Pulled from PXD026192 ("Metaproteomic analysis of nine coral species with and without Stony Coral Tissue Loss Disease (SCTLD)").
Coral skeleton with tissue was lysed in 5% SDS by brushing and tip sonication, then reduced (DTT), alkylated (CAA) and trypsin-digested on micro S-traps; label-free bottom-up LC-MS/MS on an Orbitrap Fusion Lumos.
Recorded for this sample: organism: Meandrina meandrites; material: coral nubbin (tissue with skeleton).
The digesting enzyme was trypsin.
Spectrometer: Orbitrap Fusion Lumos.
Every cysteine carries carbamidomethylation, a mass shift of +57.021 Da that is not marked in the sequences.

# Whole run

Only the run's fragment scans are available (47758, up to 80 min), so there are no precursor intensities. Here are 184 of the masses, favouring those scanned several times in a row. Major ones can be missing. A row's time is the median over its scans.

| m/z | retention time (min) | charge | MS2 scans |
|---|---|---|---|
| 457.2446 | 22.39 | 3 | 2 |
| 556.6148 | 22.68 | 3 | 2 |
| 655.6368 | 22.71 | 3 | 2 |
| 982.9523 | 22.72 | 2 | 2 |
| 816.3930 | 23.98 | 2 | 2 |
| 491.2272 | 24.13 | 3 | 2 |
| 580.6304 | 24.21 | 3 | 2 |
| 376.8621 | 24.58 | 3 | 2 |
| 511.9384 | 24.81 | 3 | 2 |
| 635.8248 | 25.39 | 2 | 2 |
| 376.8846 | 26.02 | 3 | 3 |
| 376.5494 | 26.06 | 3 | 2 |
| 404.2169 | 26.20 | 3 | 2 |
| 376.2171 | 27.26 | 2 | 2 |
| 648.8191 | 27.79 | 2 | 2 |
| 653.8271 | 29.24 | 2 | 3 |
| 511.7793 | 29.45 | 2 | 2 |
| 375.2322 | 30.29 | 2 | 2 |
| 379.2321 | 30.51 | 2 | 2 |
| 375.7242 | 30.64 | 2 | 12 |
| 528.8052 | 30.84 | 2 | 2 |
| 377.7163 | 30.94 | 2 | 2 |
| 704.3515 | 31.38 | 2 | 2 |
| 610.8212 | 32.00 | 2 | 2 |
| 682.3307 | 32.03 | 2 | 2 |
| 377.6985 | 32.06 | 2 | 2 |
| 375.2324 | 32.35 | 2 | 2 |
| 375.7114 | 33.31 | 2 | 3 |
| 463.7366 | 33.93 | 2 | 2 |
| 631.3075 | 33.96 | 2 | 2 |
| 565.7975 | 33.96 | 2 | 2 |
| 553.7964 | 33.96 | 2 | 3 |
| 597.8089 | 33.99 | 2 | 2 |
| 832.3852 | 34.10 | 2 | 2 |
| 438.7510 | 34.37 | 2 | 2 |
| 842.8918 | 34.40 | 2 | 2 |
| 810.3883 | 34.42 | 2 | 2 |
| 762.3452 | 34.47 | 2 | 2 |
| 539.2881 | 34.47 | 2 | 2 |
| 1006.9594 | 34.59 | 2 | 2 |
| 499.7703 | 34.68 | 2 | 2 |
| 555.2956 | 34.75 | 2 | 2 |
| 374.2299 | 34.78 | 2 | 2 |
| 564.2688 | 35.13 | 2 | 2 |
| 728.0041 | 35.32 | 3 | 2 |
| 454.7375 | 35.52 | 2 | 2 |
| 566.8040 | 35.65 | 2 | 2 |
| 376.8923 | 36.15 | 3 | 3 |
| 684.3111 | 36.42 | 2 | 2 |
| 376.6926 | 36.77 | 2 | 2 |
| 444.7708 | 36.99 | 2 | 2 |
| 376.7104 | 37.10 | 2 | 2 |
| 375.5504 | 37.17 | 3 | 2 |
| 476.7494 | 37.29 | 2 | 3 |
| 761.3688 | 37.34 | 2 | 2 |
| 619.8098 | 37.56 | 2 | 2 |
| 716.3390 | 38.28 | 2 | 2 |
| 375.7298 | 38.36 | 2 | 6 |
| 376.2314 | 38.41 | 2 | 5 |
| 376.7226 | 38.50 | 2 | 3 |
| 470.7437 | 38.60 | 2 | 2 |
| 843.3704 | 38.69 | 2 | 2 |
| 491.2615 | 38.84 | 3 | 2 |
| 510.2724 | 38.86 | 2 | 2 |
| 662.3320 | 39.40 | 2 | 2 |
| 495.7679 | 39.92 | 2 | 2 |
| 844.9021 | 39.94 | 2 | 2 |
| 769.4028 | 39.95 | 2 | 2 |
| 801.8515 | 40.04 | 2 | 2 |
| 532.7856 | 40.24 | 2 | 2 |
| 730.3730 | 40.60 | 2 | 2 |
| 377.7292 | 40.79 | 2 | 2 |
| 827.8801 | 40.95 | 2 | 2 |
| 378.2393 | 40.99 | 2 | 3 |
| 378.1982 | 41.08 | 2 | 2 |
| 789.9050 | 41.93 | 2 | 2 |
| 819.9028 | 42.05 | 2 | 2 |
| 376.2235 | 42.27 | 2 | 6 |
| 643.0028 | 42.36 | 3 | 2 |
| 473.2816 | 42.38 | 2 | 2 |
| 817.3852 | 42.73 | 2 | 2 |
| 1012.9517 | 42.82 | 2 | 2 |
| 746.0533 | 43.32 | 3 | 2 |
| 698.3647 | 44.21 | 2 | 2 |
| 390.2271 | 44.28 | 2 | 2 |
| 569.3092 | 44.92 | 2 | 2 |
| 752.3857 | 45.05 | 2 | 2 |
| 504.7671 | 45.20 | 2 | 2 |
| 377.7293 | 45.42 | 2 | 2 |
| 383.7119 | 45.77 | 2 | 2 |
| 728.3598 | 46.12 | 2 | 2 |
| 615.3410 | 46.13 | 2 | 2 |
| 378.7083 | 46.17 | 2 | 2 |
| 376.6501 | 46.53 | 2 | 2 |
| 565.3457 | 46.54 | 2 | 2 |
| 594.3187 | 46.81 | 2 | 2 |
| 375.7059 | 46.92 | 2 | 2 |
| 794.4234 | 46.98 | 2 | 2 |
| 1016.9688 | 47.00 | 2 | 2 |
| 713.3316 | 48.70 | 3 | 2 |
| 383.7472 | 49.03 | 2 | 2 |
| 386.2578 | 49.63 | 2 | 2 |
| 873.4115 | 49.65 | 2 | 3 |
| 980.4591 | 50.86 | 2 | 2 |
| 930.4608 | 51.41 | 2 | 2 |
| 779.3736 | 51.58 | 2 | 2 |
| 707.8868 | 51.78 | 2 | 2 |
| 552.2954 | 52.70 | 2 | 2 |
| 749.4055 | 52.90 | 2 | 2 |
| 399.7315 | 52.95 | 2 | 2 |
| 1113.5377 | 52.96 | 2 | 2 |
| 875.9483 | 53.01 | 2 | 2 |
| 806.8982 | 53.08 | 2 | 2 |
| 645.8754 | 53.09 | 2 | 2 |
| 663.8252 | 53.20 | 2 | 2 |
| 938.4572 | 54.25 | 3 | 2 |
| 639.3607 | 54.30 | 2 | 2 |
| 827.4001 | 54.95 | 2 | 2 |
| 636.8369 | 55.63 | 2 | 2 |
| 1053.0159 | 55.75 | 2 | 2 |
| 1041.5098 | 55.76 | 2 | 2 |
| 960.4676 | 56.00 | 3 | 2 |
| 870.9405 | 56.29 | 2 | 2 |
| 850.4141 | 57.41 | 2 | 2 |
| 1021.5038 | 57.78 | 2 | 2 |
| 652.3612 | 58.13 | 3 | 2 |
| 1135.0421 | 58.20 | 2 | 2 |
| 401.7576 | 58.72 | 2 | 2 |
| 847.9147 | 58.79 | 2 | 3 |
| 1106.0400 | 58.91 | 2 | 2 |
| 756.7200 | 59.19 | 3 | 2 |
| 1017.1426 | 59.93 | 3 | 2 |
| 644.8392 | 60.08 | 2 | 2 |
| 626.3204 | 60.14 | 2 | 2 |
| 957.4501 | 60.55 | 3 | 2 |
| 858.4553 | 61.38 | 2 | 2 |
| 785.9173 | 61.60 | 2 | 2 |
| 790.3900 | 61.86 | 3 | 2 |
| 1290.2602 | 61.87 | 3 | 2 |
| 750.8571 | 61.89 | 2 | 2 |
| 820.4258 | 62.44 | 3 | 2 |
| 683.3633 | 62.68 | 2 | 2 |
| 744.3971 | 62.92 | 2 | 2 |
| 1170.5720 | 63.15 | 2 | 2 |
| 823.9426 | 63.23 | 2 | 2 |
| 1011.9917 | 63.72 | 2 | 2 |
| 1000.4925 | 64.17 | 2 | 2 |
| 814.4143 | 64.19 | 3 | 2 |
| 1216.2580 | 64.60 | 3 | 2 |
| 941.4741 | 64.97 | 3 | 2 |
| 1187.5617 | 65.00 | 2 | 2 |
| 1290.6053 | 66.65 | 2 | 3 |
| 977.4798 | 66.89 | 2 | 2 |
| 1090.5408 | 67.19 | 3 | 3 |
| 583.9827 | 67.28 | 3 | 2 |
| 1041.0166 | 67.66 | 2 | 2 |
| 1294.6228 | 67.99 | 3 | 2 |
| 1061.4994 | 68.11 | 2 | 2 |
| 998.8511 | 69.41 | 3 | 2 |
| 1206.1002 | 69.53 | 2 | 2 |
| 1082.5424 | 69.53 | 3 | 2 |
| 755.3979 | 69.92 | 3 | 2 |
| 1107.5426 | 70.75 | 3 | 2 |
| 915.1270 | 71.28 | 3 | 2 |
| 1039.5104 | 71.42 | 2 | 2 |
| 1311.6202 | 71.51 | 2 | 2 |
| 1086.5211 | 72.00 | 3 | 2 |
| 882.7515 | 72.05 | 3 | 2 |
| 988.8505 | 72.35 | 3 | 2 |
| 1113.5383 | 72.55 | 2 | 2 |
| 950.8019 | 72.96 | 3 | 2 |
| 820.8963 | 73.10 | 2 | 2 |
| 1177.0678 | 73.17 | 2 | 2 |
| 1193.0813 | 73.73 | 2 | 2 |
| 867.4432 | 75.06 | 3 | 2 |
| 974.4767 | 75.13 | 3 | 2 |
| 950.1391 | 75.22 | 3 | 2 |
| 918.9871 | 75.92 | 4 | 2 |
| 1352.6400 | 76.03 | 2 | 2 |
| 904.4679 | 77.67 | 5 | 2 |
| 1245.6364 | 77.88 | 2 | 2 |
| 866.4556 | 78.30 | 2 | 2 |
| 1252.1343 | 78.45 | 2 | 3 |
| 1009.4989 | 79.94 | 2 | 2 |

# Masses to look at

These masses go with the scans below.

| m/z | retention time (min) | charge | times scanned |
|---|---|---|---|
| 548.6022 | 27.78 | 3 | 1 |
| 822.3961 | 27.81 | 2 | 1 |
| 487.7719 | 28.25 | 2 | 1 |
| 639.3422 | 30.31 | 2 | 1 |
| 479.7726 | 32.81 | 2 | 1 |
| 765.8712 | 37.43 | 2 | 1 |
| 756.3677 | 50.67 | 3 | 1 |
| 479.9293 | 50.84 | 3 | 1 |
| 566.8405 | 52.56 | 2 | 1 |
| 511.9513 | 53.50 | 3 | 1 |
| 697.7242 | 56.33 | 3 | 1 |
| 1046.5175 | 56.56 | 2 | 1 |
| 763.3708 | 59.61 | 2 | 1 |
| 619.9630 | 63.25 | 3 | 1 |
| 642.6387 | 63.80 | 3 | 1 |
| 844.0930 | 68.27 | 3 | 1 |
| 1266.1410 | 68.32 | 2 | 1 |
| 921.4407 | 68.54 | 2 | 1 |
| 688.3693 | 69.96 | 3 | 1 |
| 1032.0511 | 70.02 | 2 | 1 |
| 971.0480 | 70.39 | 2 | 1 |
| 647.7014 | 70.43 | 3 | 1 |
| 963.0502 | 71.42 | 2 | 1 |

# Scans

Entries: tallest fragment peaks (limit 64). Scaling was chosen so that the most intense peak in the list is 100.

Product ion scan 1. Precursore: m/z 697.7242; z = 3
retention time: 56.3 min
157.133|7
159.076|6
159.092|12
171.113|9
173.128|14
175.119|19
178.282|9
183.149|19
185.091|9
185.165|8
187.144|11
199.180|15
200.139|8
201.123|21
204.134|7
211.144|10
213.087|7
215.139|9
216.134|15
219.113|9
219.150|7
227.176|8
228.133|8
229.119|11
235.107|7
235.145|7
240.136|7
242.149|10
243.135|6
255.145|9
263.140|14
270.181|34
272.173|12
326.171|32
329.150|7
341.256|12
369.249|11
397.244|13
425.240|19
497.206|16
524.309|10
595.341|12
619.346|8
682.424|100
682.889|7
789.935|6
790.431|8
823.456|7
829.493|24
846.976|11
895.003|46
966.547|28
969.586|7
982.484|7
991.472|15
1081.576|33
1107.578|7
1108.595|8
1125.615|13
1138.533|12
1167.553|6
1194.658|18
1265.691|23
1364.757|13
Possible peptides:
* SSKPLDVVAIDHFPSLLPR, probability 99%
Ions assigned: y6 (682.424); y16++ (895.003); int VVA (270.181); y9 (1081.576); int PLD (326.171); y8 (966.547); y7 (829.493); y11 (1265.691); int PLDV (425.240); y1 (175.119); y10 (1194.658); y12 (1364.757); b11 (1125.615); int PLDVVA (595.341); y2 (272.173); int PLDVV (524.309); y2-NH3 (255.145); y14++ isotope (790.431); b11-NH3 (1108.595); y12++ (682.889); y14++ (789.935)

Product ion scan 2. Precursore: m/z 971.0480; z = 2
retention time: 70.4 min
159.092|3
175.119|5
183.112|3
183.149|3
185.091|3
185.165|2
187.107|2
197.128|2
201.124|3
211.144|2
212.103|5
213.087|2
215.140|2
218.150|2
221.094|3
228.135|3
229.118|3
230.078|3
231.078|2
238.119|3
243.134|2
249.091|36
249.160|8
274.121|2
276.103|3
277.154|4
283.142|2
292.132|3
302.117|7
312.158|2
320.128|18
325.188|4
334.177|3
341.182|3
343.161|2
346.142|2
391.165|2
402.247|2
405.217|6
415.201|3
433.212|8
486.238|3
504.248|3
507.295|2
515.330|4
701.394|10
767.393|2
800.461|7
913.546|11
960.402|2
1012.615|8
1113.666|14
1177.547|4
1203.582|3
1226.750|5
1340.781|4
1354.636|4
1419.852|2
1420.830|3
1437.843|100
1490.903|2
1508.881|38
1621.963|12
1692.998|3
Possible peptides:
* M(ox)TAIAPNLTVLVGELVGAR, probability 99%
Ions assigned: y14 (1437.843); y15 (1508.881); b2 (249.091); b3 (320.128); y11 (1113.666); y16 (1621.963); y9 (913.546); y7 (701.394); y10 (1012.615); b4 (433.212); y8 (800.461); b3-H2O (302.117); a4 (405.217); y12 (1226.750); y1 (175.119); int PN (212.103); int PNL (325.188); y5 (515.330); y13 (1340.781); int TV (201.124); b5-H2O (486.238); b2-CH4SO (185.091); y17 (1692.998); int NL (228.135); a2 (221.094); a3 (292.132); b5 (504.248); b4-H2O (415.201); int TV-H2O (183.112); int LT-H2O (197.128); int LT (215.140); int EL (243.134); y4 (402.247); int APN (283.142); b2-H2O (231.078)

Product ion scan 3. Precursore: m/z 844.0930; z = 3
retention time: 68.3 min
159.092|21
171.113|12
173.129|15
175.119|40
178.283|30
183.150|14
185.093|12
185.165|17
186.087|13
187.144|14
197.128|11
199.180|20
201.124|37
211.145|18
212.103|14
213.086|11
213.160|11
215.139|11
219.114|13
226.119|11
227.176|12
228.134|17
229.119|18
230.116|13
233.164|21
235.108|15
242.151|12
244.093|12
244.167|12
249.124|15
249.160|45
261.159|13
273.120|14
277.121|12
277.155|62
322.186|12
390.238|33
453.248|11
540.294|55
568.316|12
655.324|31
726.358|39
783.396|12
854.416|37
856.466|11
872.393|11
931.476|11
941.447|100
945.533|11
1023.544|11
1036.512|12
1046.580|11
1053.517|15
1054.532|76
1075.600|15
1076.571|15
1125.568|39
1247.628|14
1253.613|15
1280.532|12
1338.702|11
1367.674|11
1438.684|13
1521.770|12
Possible peptides:
* LYLLSGQVAM(ox)ANQALSQADAFFR, probability 90%
Ions assigned: y8 (941.447); y9 (1054.532); b2 (277.155); y4 (540.294); a2 (249.160); y1 (175.119); y10 (1125.568); y6 (726.358); y7 (854.416); int LS (201.124); b3 (390.238); y5 (655.324); int LL-CO (199.180); int QV (228.134); int LS-CO (173.129); y11 (1253.613); int SGQ (273.120); int GQ (186.087); int AF (219.114); int LL (227.176); int VA (171.113); y2 (322.186); y9-H2O (1036.512); b9 (945.533); y12 (1367.674)

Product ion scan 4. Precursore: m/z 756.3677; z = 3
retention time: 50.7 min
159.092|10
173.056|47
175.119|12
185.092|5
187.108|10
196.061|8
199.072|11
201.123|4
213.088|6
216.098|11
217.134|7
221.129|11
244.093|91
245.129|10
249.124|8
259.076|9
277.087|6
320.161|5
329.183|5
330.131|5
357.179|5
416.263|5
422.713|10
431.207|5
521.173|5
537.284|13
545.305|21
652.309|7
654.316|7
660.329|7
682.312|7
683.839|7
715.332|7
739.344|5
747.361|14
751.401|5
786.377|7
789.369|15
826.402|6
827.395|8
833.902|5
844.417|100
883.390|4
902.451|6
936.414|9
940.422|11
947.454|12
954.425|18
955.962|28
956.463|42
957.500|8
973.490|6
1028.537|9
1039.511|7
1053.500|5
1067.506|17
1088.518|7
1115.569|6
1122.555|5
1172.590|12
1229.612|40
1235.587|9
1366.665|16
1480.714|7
Possible peptides: unidentified

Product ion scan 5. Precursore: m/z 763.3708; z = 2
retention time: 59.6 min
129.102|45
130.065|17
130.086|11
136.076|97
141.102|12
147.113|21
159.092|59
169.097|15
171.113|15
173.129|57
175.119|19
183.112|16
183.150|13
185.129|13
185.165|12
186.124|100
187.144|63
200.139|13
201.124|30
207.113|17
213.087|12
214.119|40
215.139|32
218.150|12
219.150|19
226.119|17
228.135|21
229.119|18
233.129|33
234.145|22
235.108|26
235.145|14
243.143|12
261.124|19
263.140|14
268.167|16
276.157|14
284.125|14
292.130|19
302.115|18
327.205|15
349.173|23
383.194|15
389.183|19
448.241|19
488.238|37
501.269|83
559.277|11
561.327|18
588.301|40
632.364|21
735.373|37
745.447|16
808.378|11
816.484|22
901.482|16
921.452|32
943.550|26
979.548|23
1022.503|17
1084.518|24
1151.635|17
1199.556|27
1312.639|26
Possible peptides:
* NVLDYWFSPGAEK, probability 99%
Ions assigned: a2 (186.124); imm Y (136.076); y5 (501.269); imm W (159.092); y1-H2O (129.102); y6 (588.301); b2 (214.119); y7 (735.373); y8 (921.452); y10 (1199.556); y11 (1312.639); y9 (1084.518); y1 (147.113); int FSPG (389.183); int PGA (226.119); b3 (327.205); y2 (276.157); y1-NH3 (130.086)

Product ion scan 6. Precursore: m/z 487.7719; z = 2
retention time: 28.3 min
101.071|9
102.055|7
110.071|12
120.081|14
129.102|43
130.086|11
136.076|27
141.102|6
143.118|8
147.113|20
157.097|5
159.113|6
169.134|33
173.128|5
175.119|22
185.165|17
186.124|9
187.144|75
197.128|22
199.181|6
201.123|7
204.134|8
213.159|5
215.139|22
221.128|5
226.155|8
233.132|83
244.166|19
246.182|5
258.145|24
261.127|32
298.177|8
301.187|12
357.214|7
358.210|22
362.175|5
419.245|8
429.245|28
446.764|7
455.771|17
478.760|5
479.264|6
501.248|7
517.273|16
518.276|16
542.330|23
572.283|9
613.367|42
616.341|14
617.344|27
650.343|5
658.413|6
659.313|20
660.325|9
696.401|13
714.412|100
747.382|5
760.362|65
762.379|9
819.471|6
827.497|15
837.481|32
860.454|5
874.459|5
Possible peptides:
* M(ox)LTALAGGPK, probability 99%
Ions assigned: y8 (714.412); a2 (233.132); int LT-CO (187.144); y1-H2O (129.102); y7 (613.367); b2 (261.127); y5 (429.245); y6 (542.330); int LT (215.139); b2-CH4SO (197.128); y4 (358.210); y1 (147.113); y2 (244.166); prec-CH4SO++ (455.771); y9 (827.497); y8-H2O (696.401); y3 (301.187); y1-NH3 (130.086); b3-CH4SO (298.177); y2-H2O (226.155); int TALA (357.214); b3 (362.175)

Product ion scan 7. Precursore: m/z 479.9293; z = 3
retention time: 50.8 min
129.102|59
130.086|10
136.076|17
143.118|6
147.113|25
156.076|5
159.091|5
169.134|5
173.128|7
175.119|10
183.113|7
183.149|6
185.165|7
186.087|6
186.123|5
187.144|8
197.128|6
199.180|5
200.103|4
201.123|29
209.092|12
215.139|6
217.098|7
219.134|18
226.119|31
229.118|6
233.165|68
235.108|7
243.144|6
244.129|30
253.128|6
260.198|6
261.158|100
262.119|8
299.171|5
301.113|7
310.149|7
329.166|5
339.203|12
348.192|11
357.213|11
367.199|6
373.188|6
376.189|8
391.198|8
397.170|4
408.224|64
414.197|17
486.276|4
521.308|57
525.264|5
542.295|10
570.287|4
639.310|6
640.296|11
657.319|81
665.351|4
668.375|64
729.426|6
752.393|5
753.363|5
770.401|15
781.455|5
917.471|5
Possible peptides:
* DKLGQDLFLFNK, probability 99%
Ions assigned: y2 (261.158); b6 (657.319); y3 (408.224); y5 (668.375); y1-H2O (129.102); y4 (521.308); b2-H2O (226.119); b2 (244.129); int DL-CO (201.123); y1 (147.113); int LGQD (414.197); b7 (770.401); b3-H2O (339.203); b3 (357.213); b6-NH3 (640.296); b5 (542.295); y1-NH3 (130.086); int FN (262.119); y3-NH3 (391.198); int DLF (376.189); int GQD (301.113); b6-H2O (639.310); y2-H2O (243.144); int DL (229.118); int GQ (186.087); b8 (917.471); int LGQ (299.171); b6++ (329.166); y6 (781.455); b5-NH3 (525.264); b7-H2O (752.393)

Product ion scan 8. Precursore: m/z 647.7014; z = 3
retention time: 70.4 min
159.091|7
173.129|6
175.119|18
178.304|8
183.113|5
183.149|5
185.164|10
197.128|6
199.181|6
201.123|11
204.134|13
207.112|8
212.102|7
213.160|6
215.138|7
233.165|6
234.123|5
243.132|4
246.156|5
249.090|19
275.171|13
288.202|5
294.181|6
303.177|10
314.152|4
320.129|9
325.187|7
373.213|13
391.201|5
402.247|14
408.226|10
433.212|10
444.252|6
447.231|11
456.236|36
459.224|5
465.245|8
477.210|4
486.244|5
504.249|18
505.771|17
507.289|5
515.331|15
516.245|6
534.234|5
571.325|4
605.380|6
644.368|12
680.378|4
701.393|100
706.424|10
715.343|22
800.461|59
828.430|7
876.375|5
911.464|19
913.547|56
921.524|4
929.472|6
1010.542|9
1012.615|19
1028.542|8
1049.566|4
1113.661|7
The same neutral mass as scan 2, at another charge and at about the same time. Recurring here: scan 2's y1, y4, y5, y7, y8, y9, y10 and y11.
Possible peptides:
* M(ox)TAIAPNLTVLVGELVGAR, probability 99%
Ions assigned: y7 (701.393); y8 (800.461); y9 (913.547); b7 (715.343); b2 (249.090); y10 (1012.615); b9-H2O (911.464); b5 (504.249); y1 (175.119); y5 (515.331); y4 (402.247); y6 (644.368); int TV (201.123); int VL-CO (185.164); y3 (303.177); b4 (433.212); b10-H2O (1010.542); b3 (320.129); b10 (1028.542); int PNL (325.187); int LT (215.138); b8 (828.430); y11 (1113.661); int PN (212.102); int VL (213.160); int TV-CO (173.129); int LT-H2O (197.128); b9 (929.472); int TV-H2O (183.113); y2 (246.156); int EL (243.132)

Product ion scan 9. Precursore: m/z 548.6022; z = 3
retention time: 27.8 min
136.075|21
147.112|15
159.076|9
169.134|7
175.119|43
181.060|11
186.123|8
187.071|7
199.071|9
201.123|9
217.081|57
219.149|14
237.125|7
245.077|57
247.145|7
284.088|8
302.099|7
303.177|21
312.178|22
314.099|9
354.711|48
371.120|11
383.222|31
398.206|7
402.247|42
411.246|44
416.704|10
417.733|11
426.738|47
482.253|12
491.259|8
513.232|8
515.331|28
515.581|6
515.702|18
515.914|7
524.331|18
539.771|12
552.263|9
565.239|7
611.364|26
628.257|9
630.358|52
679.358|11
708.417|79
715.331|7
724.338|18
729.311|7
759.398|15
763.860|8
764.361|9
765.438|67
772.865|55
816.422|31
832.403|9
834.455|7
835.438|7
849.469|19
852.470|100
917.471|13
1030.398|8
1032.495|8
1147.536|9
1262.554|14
Possible peptides:
* VPGKDDDTGEDLVQR, probability 99%
Ions assigned: y14++ (772.865); y5 (630.358); y1 (175.119); y3 (402.247); y7 (816.422); y4 (515.331); y2 (303.177); y13++ (724.338); y6 (759.398); y11 (1262.554); y8 (917.471); y14-H2O++ isotope (764.361); int PGKDDD (628.257); y14-H2O++ (763.860); int GED-H2O (284.088); int PGKDD (513.232); y9 (1032.495); int GED (302.099); y13-H2O++ (715.331); y14+++ isotope (515.914); b11++ (565.239); a2 (169.134); int PGKD (398.206); y14+++ (515.581)

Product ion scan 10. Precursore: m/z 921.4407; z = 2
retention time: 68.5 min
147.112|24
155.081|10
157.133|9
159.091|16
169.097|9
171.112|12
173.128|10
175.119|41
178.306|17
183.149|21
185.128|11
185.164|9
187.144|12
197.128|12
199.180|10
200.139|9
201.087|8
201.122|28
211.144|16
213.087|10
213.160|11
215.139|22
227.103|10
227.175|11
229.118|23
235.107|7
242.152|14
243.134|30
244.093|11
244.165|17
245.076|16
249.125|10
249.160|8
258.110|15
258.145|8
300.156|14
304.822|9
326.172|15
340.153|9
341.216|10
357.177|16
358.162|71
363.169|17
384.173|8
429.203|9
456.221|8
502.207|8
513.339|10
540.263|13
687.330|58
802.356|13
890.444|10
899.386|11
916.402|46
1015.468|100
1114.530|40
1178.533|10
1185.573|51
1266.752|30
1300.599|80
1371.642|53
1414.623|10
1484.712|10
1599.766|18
Possible peptides:
* LEDLGDAIVNDFAYMR, probability 99%
Ions assigned: y8 (1015.468); b3 (358.162); y5 (687.330); y12 (1371.642); y7 (916.402); y1 (175.119); b2 (243.134); a2 (215.139); y14 (1599.766); int LGDA (357.177); int DAI (300.156); y6 (802.356); y4 (540.263); int GDA (244.093); y7-NH3 (899.386); y13 (1484.712); b3-H2O (340.153)

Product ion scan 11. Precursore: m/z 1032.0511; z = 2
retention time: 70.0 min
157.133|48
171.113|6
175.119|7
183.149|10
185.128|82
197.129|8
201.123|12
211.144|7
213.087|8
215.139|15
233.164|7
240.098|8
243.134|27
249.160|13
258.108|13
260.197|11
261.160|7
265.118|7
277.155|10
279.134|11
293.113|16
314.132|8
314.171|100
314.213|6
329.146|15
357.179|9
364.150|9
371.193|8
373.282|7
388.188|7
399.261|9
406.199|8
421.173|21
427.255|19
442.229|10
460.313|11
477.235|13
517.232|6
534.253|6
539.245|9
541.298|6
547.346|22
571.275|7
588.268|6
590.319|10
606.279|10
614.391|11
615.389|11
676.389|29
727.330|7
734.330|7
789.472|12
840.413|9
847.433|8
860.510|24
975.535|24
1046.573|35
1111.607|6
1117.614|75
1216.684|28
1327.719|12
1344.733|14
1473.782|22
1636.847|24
Possible peptides:
* AIEIYEQVAADAIESSLLK, probability 99%
Ions assigned: b3 (314.171); b2 (185.128); y11 (1117.614); a2 (157.133); y10 (1046.573); y6 (676.389); y12 (1216.684); int IE (243.134); y8 (860.510); y15 (1636.847); y9 (975.535); y5 (547.346); y14 (1473.782); int YEQ (421.173); b4 (427.255); int YE (293.113); int IE-CO (215.139); int AADA (329.146); y13 (1344.733); int IY-CO (249.160); int EQ (258.108); int SL (201.123); y13-NH3 (1327.719); y7 (789.472); y4 (460.313); y2 (260.197); int IY (277.155); b5 (590.319); int EQV (357.179); a4 (399.261); int ADAI (371.193); int EQ-H2O (240.098); int EIY (406.199); int YE-CO (265.118); y3 (373.282); int EIY-H2O (388.188); int VA (171.113); int IYEQ (534.253)

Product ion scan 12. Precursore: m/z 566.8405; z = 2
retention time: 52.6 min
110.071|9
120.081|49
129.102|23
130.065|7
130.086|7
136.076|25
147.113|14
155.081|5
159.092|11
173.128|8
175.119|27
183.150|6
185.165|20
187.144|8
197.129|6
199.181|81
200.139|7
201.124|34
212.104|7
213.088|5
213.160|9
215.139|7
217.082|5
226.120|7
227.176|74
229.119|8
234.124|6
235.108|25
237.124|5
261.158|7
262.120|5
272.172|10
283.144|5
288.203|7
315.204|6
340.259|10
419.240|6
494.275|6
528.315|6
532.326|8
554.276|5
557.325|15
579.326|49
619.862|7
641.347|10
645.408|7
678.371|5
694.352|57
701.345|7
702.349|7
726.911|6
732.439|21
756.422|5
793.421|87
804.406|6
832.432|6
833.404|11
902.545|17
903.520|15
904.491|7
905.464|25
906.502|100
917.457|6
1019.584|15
Possible peptides:
* ILIVDGSFIR, probability 95%
Ions assigned: y8 (906.502); y7 (793.421); a2 (199.181); b2 (227.176); y6 (694.352); y5 (579.326); imm F (120.081); y1 (175.119); int SF (235.108); int IV-CO (185.165); y9 (1019.584); b3 (340.259); int IV (213.160); int FI (261.158); y2 (288.203)

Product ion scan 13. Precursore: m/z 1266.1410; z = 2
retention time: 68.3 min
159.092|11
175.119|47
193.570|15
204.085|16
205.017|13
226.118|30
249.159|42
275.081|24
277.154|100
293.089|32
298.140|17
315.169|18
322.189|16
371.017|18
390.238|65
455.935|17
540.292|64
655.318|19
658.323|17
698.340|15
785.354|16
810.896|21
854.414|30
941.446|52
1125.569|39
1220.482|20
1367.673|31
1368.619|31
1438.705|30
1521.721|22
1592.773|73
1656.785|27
Possible peptides:
* LYLLSGQVAM(ox)ANQALSQADAFFR selected as M+1, probability 95%
Ions assigned: b2 (277.154); y15-CH4SO (1592.773); b3 (390.238); y4 (540.292); y8 (941.446); y1 (175.119); a2 (249.159); y10 (1125.569); y12 (1367.673); y13 (1438.705); y7 (854.414); y15 (1656.785); y5 (655.318); y2 (322.189)

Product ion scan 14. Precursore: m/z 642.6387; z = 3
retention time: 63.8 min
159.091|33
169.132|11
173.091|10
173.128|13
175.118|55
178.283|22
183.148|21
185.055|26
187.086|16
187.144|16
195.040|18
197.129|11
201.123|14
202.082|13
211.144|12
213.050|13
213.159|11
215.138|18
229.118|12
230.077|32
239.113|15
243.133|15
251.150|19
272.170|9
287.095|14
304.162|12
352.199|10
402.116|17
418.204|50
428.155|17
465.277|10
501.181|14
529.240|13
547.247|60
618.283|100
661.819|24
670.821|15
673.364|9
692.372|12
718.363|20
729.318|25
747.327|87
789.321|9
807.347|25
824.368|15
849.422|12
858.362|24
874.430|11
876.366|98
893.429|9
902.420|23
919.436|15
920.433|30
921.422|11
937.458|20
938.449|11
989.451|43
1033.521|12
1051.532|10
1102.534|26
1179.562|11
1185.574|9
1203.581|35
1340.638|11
Possible peptides:
* DNGWIHTLLEEAENER, probability 99%
Ions assigned: y5 (618.283); y7 (876.366); y6 (747.327); y4 (547.247); y1 (175.118); y3 (418.204); y8 (989.451); y10 (1203.581); imm W (159.091); b2 (230.077); b8-NH3 (920.433); y9 (1102.534); b7-NH3 (807.347); y6-H2O (729.318); y7-H2O (858.362); y11-H2O++ (661.819); y12-H2O++ (718.363); b8 (937.458); int IH (251.150); int TL (215.138); int TL-CO (187.144); int HT (239.113); int LE (243.133); y11++ (670.821); b7 (824.368); b8-H2O (919.436); b3 (287.095); y4-H2O (529.240); a2 (202.082); b2-NH3 (213.050); b9-NH3 (1033.521); y2 (304.162); int TL-H2O (197.129); y11 (1340.638); b10 (1179.562); int IHT (352.199); y10-H2O (1185.574)

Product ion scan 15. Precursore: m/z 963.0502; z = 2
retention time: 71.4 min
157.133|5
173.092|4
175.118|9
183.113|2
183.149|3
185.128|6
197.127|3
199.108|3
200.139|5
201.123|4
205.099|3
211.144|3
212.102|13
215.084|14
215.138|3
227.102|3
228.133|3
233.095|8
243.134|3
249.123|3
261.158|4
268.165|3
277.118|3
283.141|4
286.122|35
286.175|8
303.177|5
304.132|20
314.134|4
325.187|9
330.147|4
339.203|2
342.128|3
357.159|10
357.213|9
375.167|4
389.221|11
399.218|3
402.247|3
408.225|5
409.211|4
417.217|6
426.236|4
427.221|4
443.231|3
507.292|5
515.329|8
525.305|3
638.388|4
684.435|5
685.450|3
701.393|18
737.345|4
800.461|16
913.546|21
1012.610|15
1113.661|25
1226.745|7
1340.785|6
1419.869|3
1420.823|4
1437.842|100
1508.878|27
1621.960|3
Compared with scan 2, the neutral mass is about 16.00 Da lighter. The peaks in common include that scan's y9, y10, y11, y12, y13, y14, y15 and y16. Moved by the same mass: that scan's b2 to 233.095, b3 to 304.132, b4 to 417.217.
Possible peptides:
* MTAIAPNLTVLVGELVGAR, probability 99%
Ions assigned: y14 (1437.842); b3-H2O (286.122); y15 (1508.878); y11 (1113.661); y9 (913.546); b3 (304.132); y7 (701.393); y8 (800.461); y10 (1012.610); b2-H2O (215.084); int PN (212.102); a4 (389.221); int PNL (325.187); y1 (175.118); int TAIA (357.213); y5 (515.329); int TAI (286.175); b2 (233.095); y12 (1226.745); b4 (417.217); y13 (1340.785); int AI (185.128); int AI-CO (157.133); int NL-CO (200.139); y3 (303.177); int TV (201.123); int PNLTVL (638.388); int PNLT (426.236); y14-NH3 (1420.823); int TA (173.092); int APN (283.141); int NL (228.133); int PNLTV (525.305); int LT (215.138); int TAI-H2O (268.165); a2 (205.099); int LT-H2O (197.127); int EL (243.134); y16 (1621.960); y4 (402.247); int TV-H2O (183.113)

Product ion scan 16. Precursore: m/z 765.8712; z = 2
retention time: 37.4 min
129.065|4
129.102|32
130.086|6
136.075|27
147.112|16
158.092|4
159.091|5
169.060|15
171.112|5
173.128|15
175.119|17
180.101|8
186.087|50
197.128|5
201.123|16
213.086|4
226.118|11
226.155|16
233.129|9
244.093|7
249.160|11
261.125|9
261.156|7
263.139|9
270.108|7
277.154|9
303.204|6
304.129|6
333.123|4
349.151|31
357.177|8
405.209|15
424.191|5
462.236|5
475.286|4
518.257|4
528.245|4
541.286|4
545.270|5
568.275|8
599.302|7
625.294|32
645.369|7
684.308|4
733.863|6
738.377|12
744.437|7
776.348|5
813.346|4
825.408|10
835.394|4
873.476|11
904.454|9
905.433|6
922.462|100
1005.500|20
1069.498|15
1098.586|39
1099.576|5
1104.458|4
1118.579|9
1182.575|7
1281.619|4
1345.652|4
Possible peptides:
* GQYLM(ox)PSIGYGSNK, probability 90%
Ions assigned: y9 (922.462); b2 (186.087); y6 (625.294); y1-H2O (129.102); b3 (349.151); imm Y (136.075); y10-CH4SO (1005.500); y1 (147.112); int SI (201.123); y4 (405.209); b2-NH3 (169.060); int SI-CO (173.128); y10 (1069.498); y7 (738.377); int YL-CO (249.160); y8 (825.408); y9-H2O (904.454); y11-CH4SO (1118.579); int LM(ox) (261.125); int YL (277.154); y5 (568.275); y2 (261.156); y11 (1182.575); y1-NH3 (130.086); prec-CH4SO++ (733.863); y9-NH3 (905.433); int IG (171.112); b5-CH4SO (545.270); b4 (462.236); int YLM(ox) (424.191); y12 (1345.652); int PSIGY (518.257); a2 (158.092)
Another precursor seems to contribute: GDPYPQEVAATVQR (2+), giving y1 (175.119); b3 (270.108); y6 (645.369); y7 (744.437); y8 (873.476); y10 (1098.586)

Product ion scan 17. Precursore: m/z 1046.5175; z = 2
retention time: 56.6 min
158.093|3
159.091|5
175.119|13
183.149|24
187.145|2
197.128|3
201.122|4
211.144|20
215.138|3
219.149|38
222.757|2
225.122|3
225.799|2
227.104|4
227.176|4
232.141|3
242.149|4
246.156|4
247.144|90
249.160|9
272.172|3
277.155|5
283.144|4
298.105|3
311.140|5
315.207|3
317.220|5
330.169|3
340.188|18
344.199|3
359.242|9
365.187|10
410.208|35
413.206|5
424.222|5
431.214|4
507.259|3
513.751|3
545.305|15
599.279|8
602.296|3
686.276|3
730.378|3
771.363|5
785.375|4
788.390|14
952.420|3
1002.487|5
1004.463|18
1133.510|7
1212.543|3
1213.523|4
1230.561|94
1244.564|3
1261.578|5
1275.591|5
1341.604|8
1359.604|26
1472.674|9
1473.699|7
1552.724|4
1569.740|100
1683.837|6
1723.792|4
Possible peptides:
* VFYLPIEPESENEGEIAR, probability 99%
Ions assigned: y14 (1569.740); y11 (1230.561); b2 (247.144); a2 (219.149); b3 (410.208); y12 (1359.604); int LP-CO (183.149); int LP (211.144); y9 (1004.463); int PIE (340.188); y5 (545.305); y7 (788.390); y1 (175.119); y13 (1472.674); y3 (359.242); int YL-CO (249.160); y12-H2O (1341.604); y10 (1133.510); y7-NH3 (771.363); int FY (311.140); int FYL (424.222); int YL (277.155); y14-NH3 (1552.724); y14++ (785.375); int FY-CO (283.144); y11-NH3 (1213.523); y2 (246.156); int EP (227.104); y11-H2O (1212.543); y1-NH3 (158.093)

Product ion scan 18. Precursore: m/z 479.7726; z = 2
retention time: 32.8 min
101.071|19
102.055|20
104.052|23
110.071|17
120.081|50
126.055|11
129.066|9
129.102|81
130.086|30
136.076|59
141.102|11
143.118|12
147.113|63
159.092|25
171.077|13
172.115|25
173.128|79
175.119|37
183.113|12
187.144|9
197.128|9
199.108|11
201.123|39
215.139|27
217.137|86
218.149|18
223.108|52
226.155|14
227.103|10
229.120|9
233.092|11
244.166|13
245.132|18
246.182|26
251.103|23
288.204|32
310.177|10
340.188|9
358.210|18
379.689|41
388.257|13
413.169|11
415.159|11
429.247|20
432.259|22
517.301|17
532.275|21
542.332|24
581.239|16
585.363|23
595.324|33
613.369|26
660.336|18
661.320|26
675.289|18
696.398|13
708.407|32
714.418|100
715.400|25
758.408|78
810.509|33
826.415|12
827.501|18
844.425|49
Relative to scan 6, this peptide measures about 16.00 Da lighter. The peaks in common include scan 6's y1, y2, y4, y5, y6, y7, y8 and y9. Shifted by that mass: scan 6's b2 to 245.132.
Possible peptides:
* MLTALAGGPK, probability 99%
Ions assigned: y8 (714.418); a2 (217.137); y1-H2O (129.102); y1 (147.113); y1-NH3 (130.086); y7 (613.369); y6 (542.332); imm M (104.052); y5 (429.247); b2 (245.132); y9 (827.501); y4 (358.210); y2-H2O (226.155); y2 (244.166); y8-H2O (696.398)

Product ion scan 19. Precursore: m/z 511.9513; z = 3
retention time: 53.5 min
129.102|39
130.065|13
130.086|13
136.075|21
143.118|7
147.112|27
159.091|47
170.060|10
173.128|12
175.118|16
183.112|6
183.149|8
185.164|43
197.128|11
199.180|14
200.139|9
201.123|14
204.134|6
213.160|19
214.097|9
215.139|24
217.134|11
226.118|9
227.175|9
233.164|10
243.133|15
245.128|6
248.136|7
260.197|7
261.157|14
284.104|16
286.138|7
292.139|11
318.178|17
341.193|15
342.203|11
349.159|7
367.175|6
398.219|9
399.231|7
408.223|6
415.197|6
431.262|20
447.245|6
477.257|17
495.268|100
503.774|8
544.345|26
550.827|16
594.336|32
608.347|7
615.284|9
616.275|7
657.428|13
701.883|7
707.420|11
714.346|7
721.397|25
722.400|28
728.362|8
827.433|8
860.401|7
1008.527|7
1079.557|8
Possible peptides:
* VLEIADWVIPGHGK, probability 50%
* VLELADWVIPGHGK, probability 50%
Leucine and isoleucine cannot be told apart here.
Ions assigned for the first candidate: y5 (495.268); imm W (159.091); a2 (185.164); y1-H2O (129.102); y1 (147.112); b2 (213.160); y3 (341.193); y1-NH3 (130.086); y7 (707.420); int PGH (292.139); b3 (342.203); y4 (398.219); y10 (1079.557); b7 (827.433); y5++ (248.136); y6 (608.347); y9 (1008.527); y2 (204.134)

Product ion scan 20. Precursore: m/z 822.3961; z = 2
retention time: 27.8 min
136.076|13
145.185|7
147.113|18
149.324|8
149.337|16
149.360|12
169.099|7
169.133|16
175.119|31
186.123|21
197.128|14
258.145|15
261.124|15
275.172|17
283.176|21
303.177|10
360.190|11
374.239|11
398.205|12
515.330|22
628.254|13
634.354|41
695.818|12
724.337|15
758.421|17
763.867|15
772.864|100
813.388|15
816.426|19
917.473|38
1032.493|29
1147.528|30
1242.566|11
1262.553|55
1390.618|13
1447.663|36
The same neutral mass as scan 9, at another charge and at about the same time. Shared peaks include that scan's y2, y4, y7, y8, y9, y11, y13++ and y14++.
Possible peptides:
* VPGKDDDTGEDLVQR, probability 99%
Ions assigned: y14++ (772.864); y11 (1262.553); y8 (917.473); y13 (1447.663); y1 (175.119); y10 (1147.528); y9 (1032.493); y4 (515.330); int PGK (283.176); int GK (186.123); y7 (816.426); a2 (169.133); y13++ (724.337); prec-H2O++ (813.388); y14-H2O++ (763.867); b2 (197.128); int PGKDDD (628.254); y12++ (695.818); int PGKD (398.205); b12 (1242.566); y2 (303.177)

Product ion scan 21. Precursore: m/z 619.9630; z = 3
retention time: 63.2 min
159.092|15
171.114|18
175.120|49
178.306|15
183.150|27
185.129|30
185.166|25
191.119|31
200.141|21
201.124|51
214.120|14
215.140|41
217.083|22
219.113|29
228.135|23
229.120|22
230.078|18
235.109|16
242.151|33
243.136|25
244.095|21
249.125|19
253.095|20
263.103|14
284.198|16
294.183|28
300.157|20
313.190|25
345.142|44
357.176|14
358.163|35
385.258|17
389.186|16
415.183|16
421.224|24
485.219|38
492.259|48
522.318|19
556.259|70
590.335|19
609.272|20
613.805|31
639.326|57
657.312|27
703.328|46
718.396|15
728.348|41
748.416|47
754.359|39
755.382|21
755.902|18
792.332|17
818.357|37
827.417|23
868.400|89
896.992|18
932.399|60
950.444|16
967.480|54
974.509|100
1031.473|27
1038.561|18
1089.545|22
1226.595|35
Against scan 10, this peptide measures about 16.00 Da heavier. The peaks in common include scan 10's b2, b3 and y1. Moved by the same mass: scan 10's y4 to 556.259, y5 to 703.328, y6 to 818.357, y7 to 932.399, y8 to 1031.473.
Possible peptides:
* LEDLGDAIVNDFAYM(ox)R, probability 99%
Ions assigned: y7-CH4SO (868.400); y4 (556.259); y7 (932.399); y5-CH4SO (639.326); y1 (175.120); y4-CH4SO (492.259); y5 (703.328); a2 (215.140); y6-CH4SO (754.359); y3 (485.219); y6 (818.357); b3 (358.163); y8 (1031.473); b2 (243.136); y3-CH4SO (421.224); b8 (827.417); int GDA (244.095); int DAI (300.157); int AIV (284.198); int EDLG (415.183); int LGDA (357.176)

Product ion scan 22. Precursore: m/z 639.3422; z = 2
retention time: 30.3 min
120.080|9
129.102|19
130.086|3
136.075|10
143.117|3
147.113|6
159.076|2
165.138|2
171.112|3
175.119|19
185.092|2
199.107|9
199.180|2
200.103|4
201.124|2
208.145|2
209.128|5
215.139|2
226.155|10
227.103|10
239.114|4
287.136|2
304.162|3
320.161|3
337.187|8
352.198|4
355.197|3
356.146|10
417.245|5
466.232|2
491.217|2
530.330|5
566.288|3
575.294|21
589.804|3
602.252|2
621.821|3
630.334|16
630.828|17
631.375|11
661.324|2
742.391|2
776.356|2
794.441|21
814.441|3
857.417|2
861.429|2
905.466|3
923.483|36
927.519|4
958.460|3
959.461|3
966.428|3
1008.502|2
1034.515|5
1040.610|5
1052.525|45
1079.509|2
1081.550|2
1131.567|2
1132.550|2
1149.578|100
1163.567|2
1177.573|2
Possible peptides: none found

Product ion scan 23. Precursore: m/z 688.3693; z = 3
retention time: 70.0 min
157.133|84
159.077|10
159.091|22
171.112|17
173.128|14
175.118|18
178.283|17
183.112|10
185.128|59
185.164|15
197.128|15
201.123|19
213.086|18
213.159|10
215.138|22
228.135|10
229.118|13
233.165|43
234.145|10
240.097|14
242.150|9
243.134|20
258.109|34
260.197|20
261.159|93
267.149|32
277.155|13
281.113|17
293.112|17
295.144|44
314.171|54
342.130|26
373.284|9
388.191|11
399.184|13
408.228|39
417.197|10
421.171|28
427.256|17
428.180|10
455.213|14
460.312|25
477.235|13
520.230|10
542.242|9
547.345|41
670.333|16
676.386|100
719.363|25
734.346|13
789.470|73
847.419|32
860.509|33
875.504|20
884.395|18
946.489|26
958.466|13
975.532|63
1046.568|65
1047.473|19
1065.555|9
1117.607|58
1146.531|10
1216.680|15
The same neutral mass as scan 11, in a different charge state and at about the same time. Shared peaks include scan 11's y5, y6, y7, y8, y9, y10, y11 and y12.
Possible peptides:
* AIEIYEQVAADAIESSLLK, probability 99%
Ions assigned: y6 (676.386); a2 (157.133); y7 (789.470); y10 (1046.568); y9 (975.532); b2 (185.128); y11 (1117.607); b3 (314.171); y5 (547.345); int EQ (258.109); y8 (860.509); b7 (847.419); int YEQ (421.171); b8 (946.489); b6 (719.363); y4 (460.312); int IE-CO (215.138); int IE (243.134); y2 (260.197); int SL (201.123); int YE (293.112); b4 (427.256); int VA (171.112); y12 (1216.680); int EQ-H2O (240.097); int SL-CO (173.128); int IY (277.155); int SL-H2O (183.112); int QV (228.135); int IESS (417.197); int VAA (242.150); y3 (373.284)

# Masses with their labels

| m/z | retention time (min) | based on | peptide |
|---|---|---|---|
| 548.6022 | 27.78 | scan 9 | VPGKDDDTGEDLVQR |
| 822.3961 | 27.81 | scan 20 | VPGKDDDTGEDLVQR |
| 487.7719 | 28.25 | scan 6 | M(ox)LTALAGGPK |
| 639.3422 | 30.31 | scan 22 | unknown |
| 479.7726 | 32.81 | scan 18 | MLTALAGGPK |
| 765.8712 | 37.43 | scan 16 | GQYLM(ox)PSIGYGSNK |
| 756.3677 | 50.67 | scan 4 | unknown |
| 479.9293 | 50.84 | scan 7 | DKLGQDLFLFNK |
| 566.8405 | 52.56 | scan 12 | ILIVDGSFIR |
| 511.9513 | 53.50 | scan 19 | VLEIADWVIPGHGK (I or L uncertain) |
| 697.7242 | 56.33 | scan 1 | SSKPLDVVAIDHFPSLLPR |
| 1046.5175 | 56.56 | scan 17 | VFYLPIEPESENEGEIAR |
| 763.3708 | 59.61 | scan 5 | NVLDYWFSPGAEK |
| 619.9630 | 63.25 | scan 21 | LEDLGDAIVNDFAYM(ox)R |
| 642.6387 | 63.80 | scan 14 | DNGWIHTLLEEAENER |
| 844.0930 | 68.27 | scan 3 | LYLLSGQVAM(ox)ANQALSQADAFFR |
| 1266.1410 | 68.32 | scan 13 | LYLLSGQVAM(ox)ANQALSQADAFFR selected as M+1 |
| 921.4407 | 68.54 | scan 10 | LEDLGDAIVNDFAYMR |
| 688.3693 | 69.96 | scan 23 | AIEIYEQVAADAIESSLLK |
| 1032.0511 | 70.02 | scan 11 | AIEIYEQVAADAIESSLLK |
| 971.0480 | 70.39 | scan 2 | M(ox)TAIAPNLTVLVGELVGAR |
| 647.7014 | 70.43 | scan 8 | M(ox)TAIAPNLTVLVGELVGAR |
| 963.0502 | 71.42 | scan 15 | MTAIAPNLTVLVGELVGAR |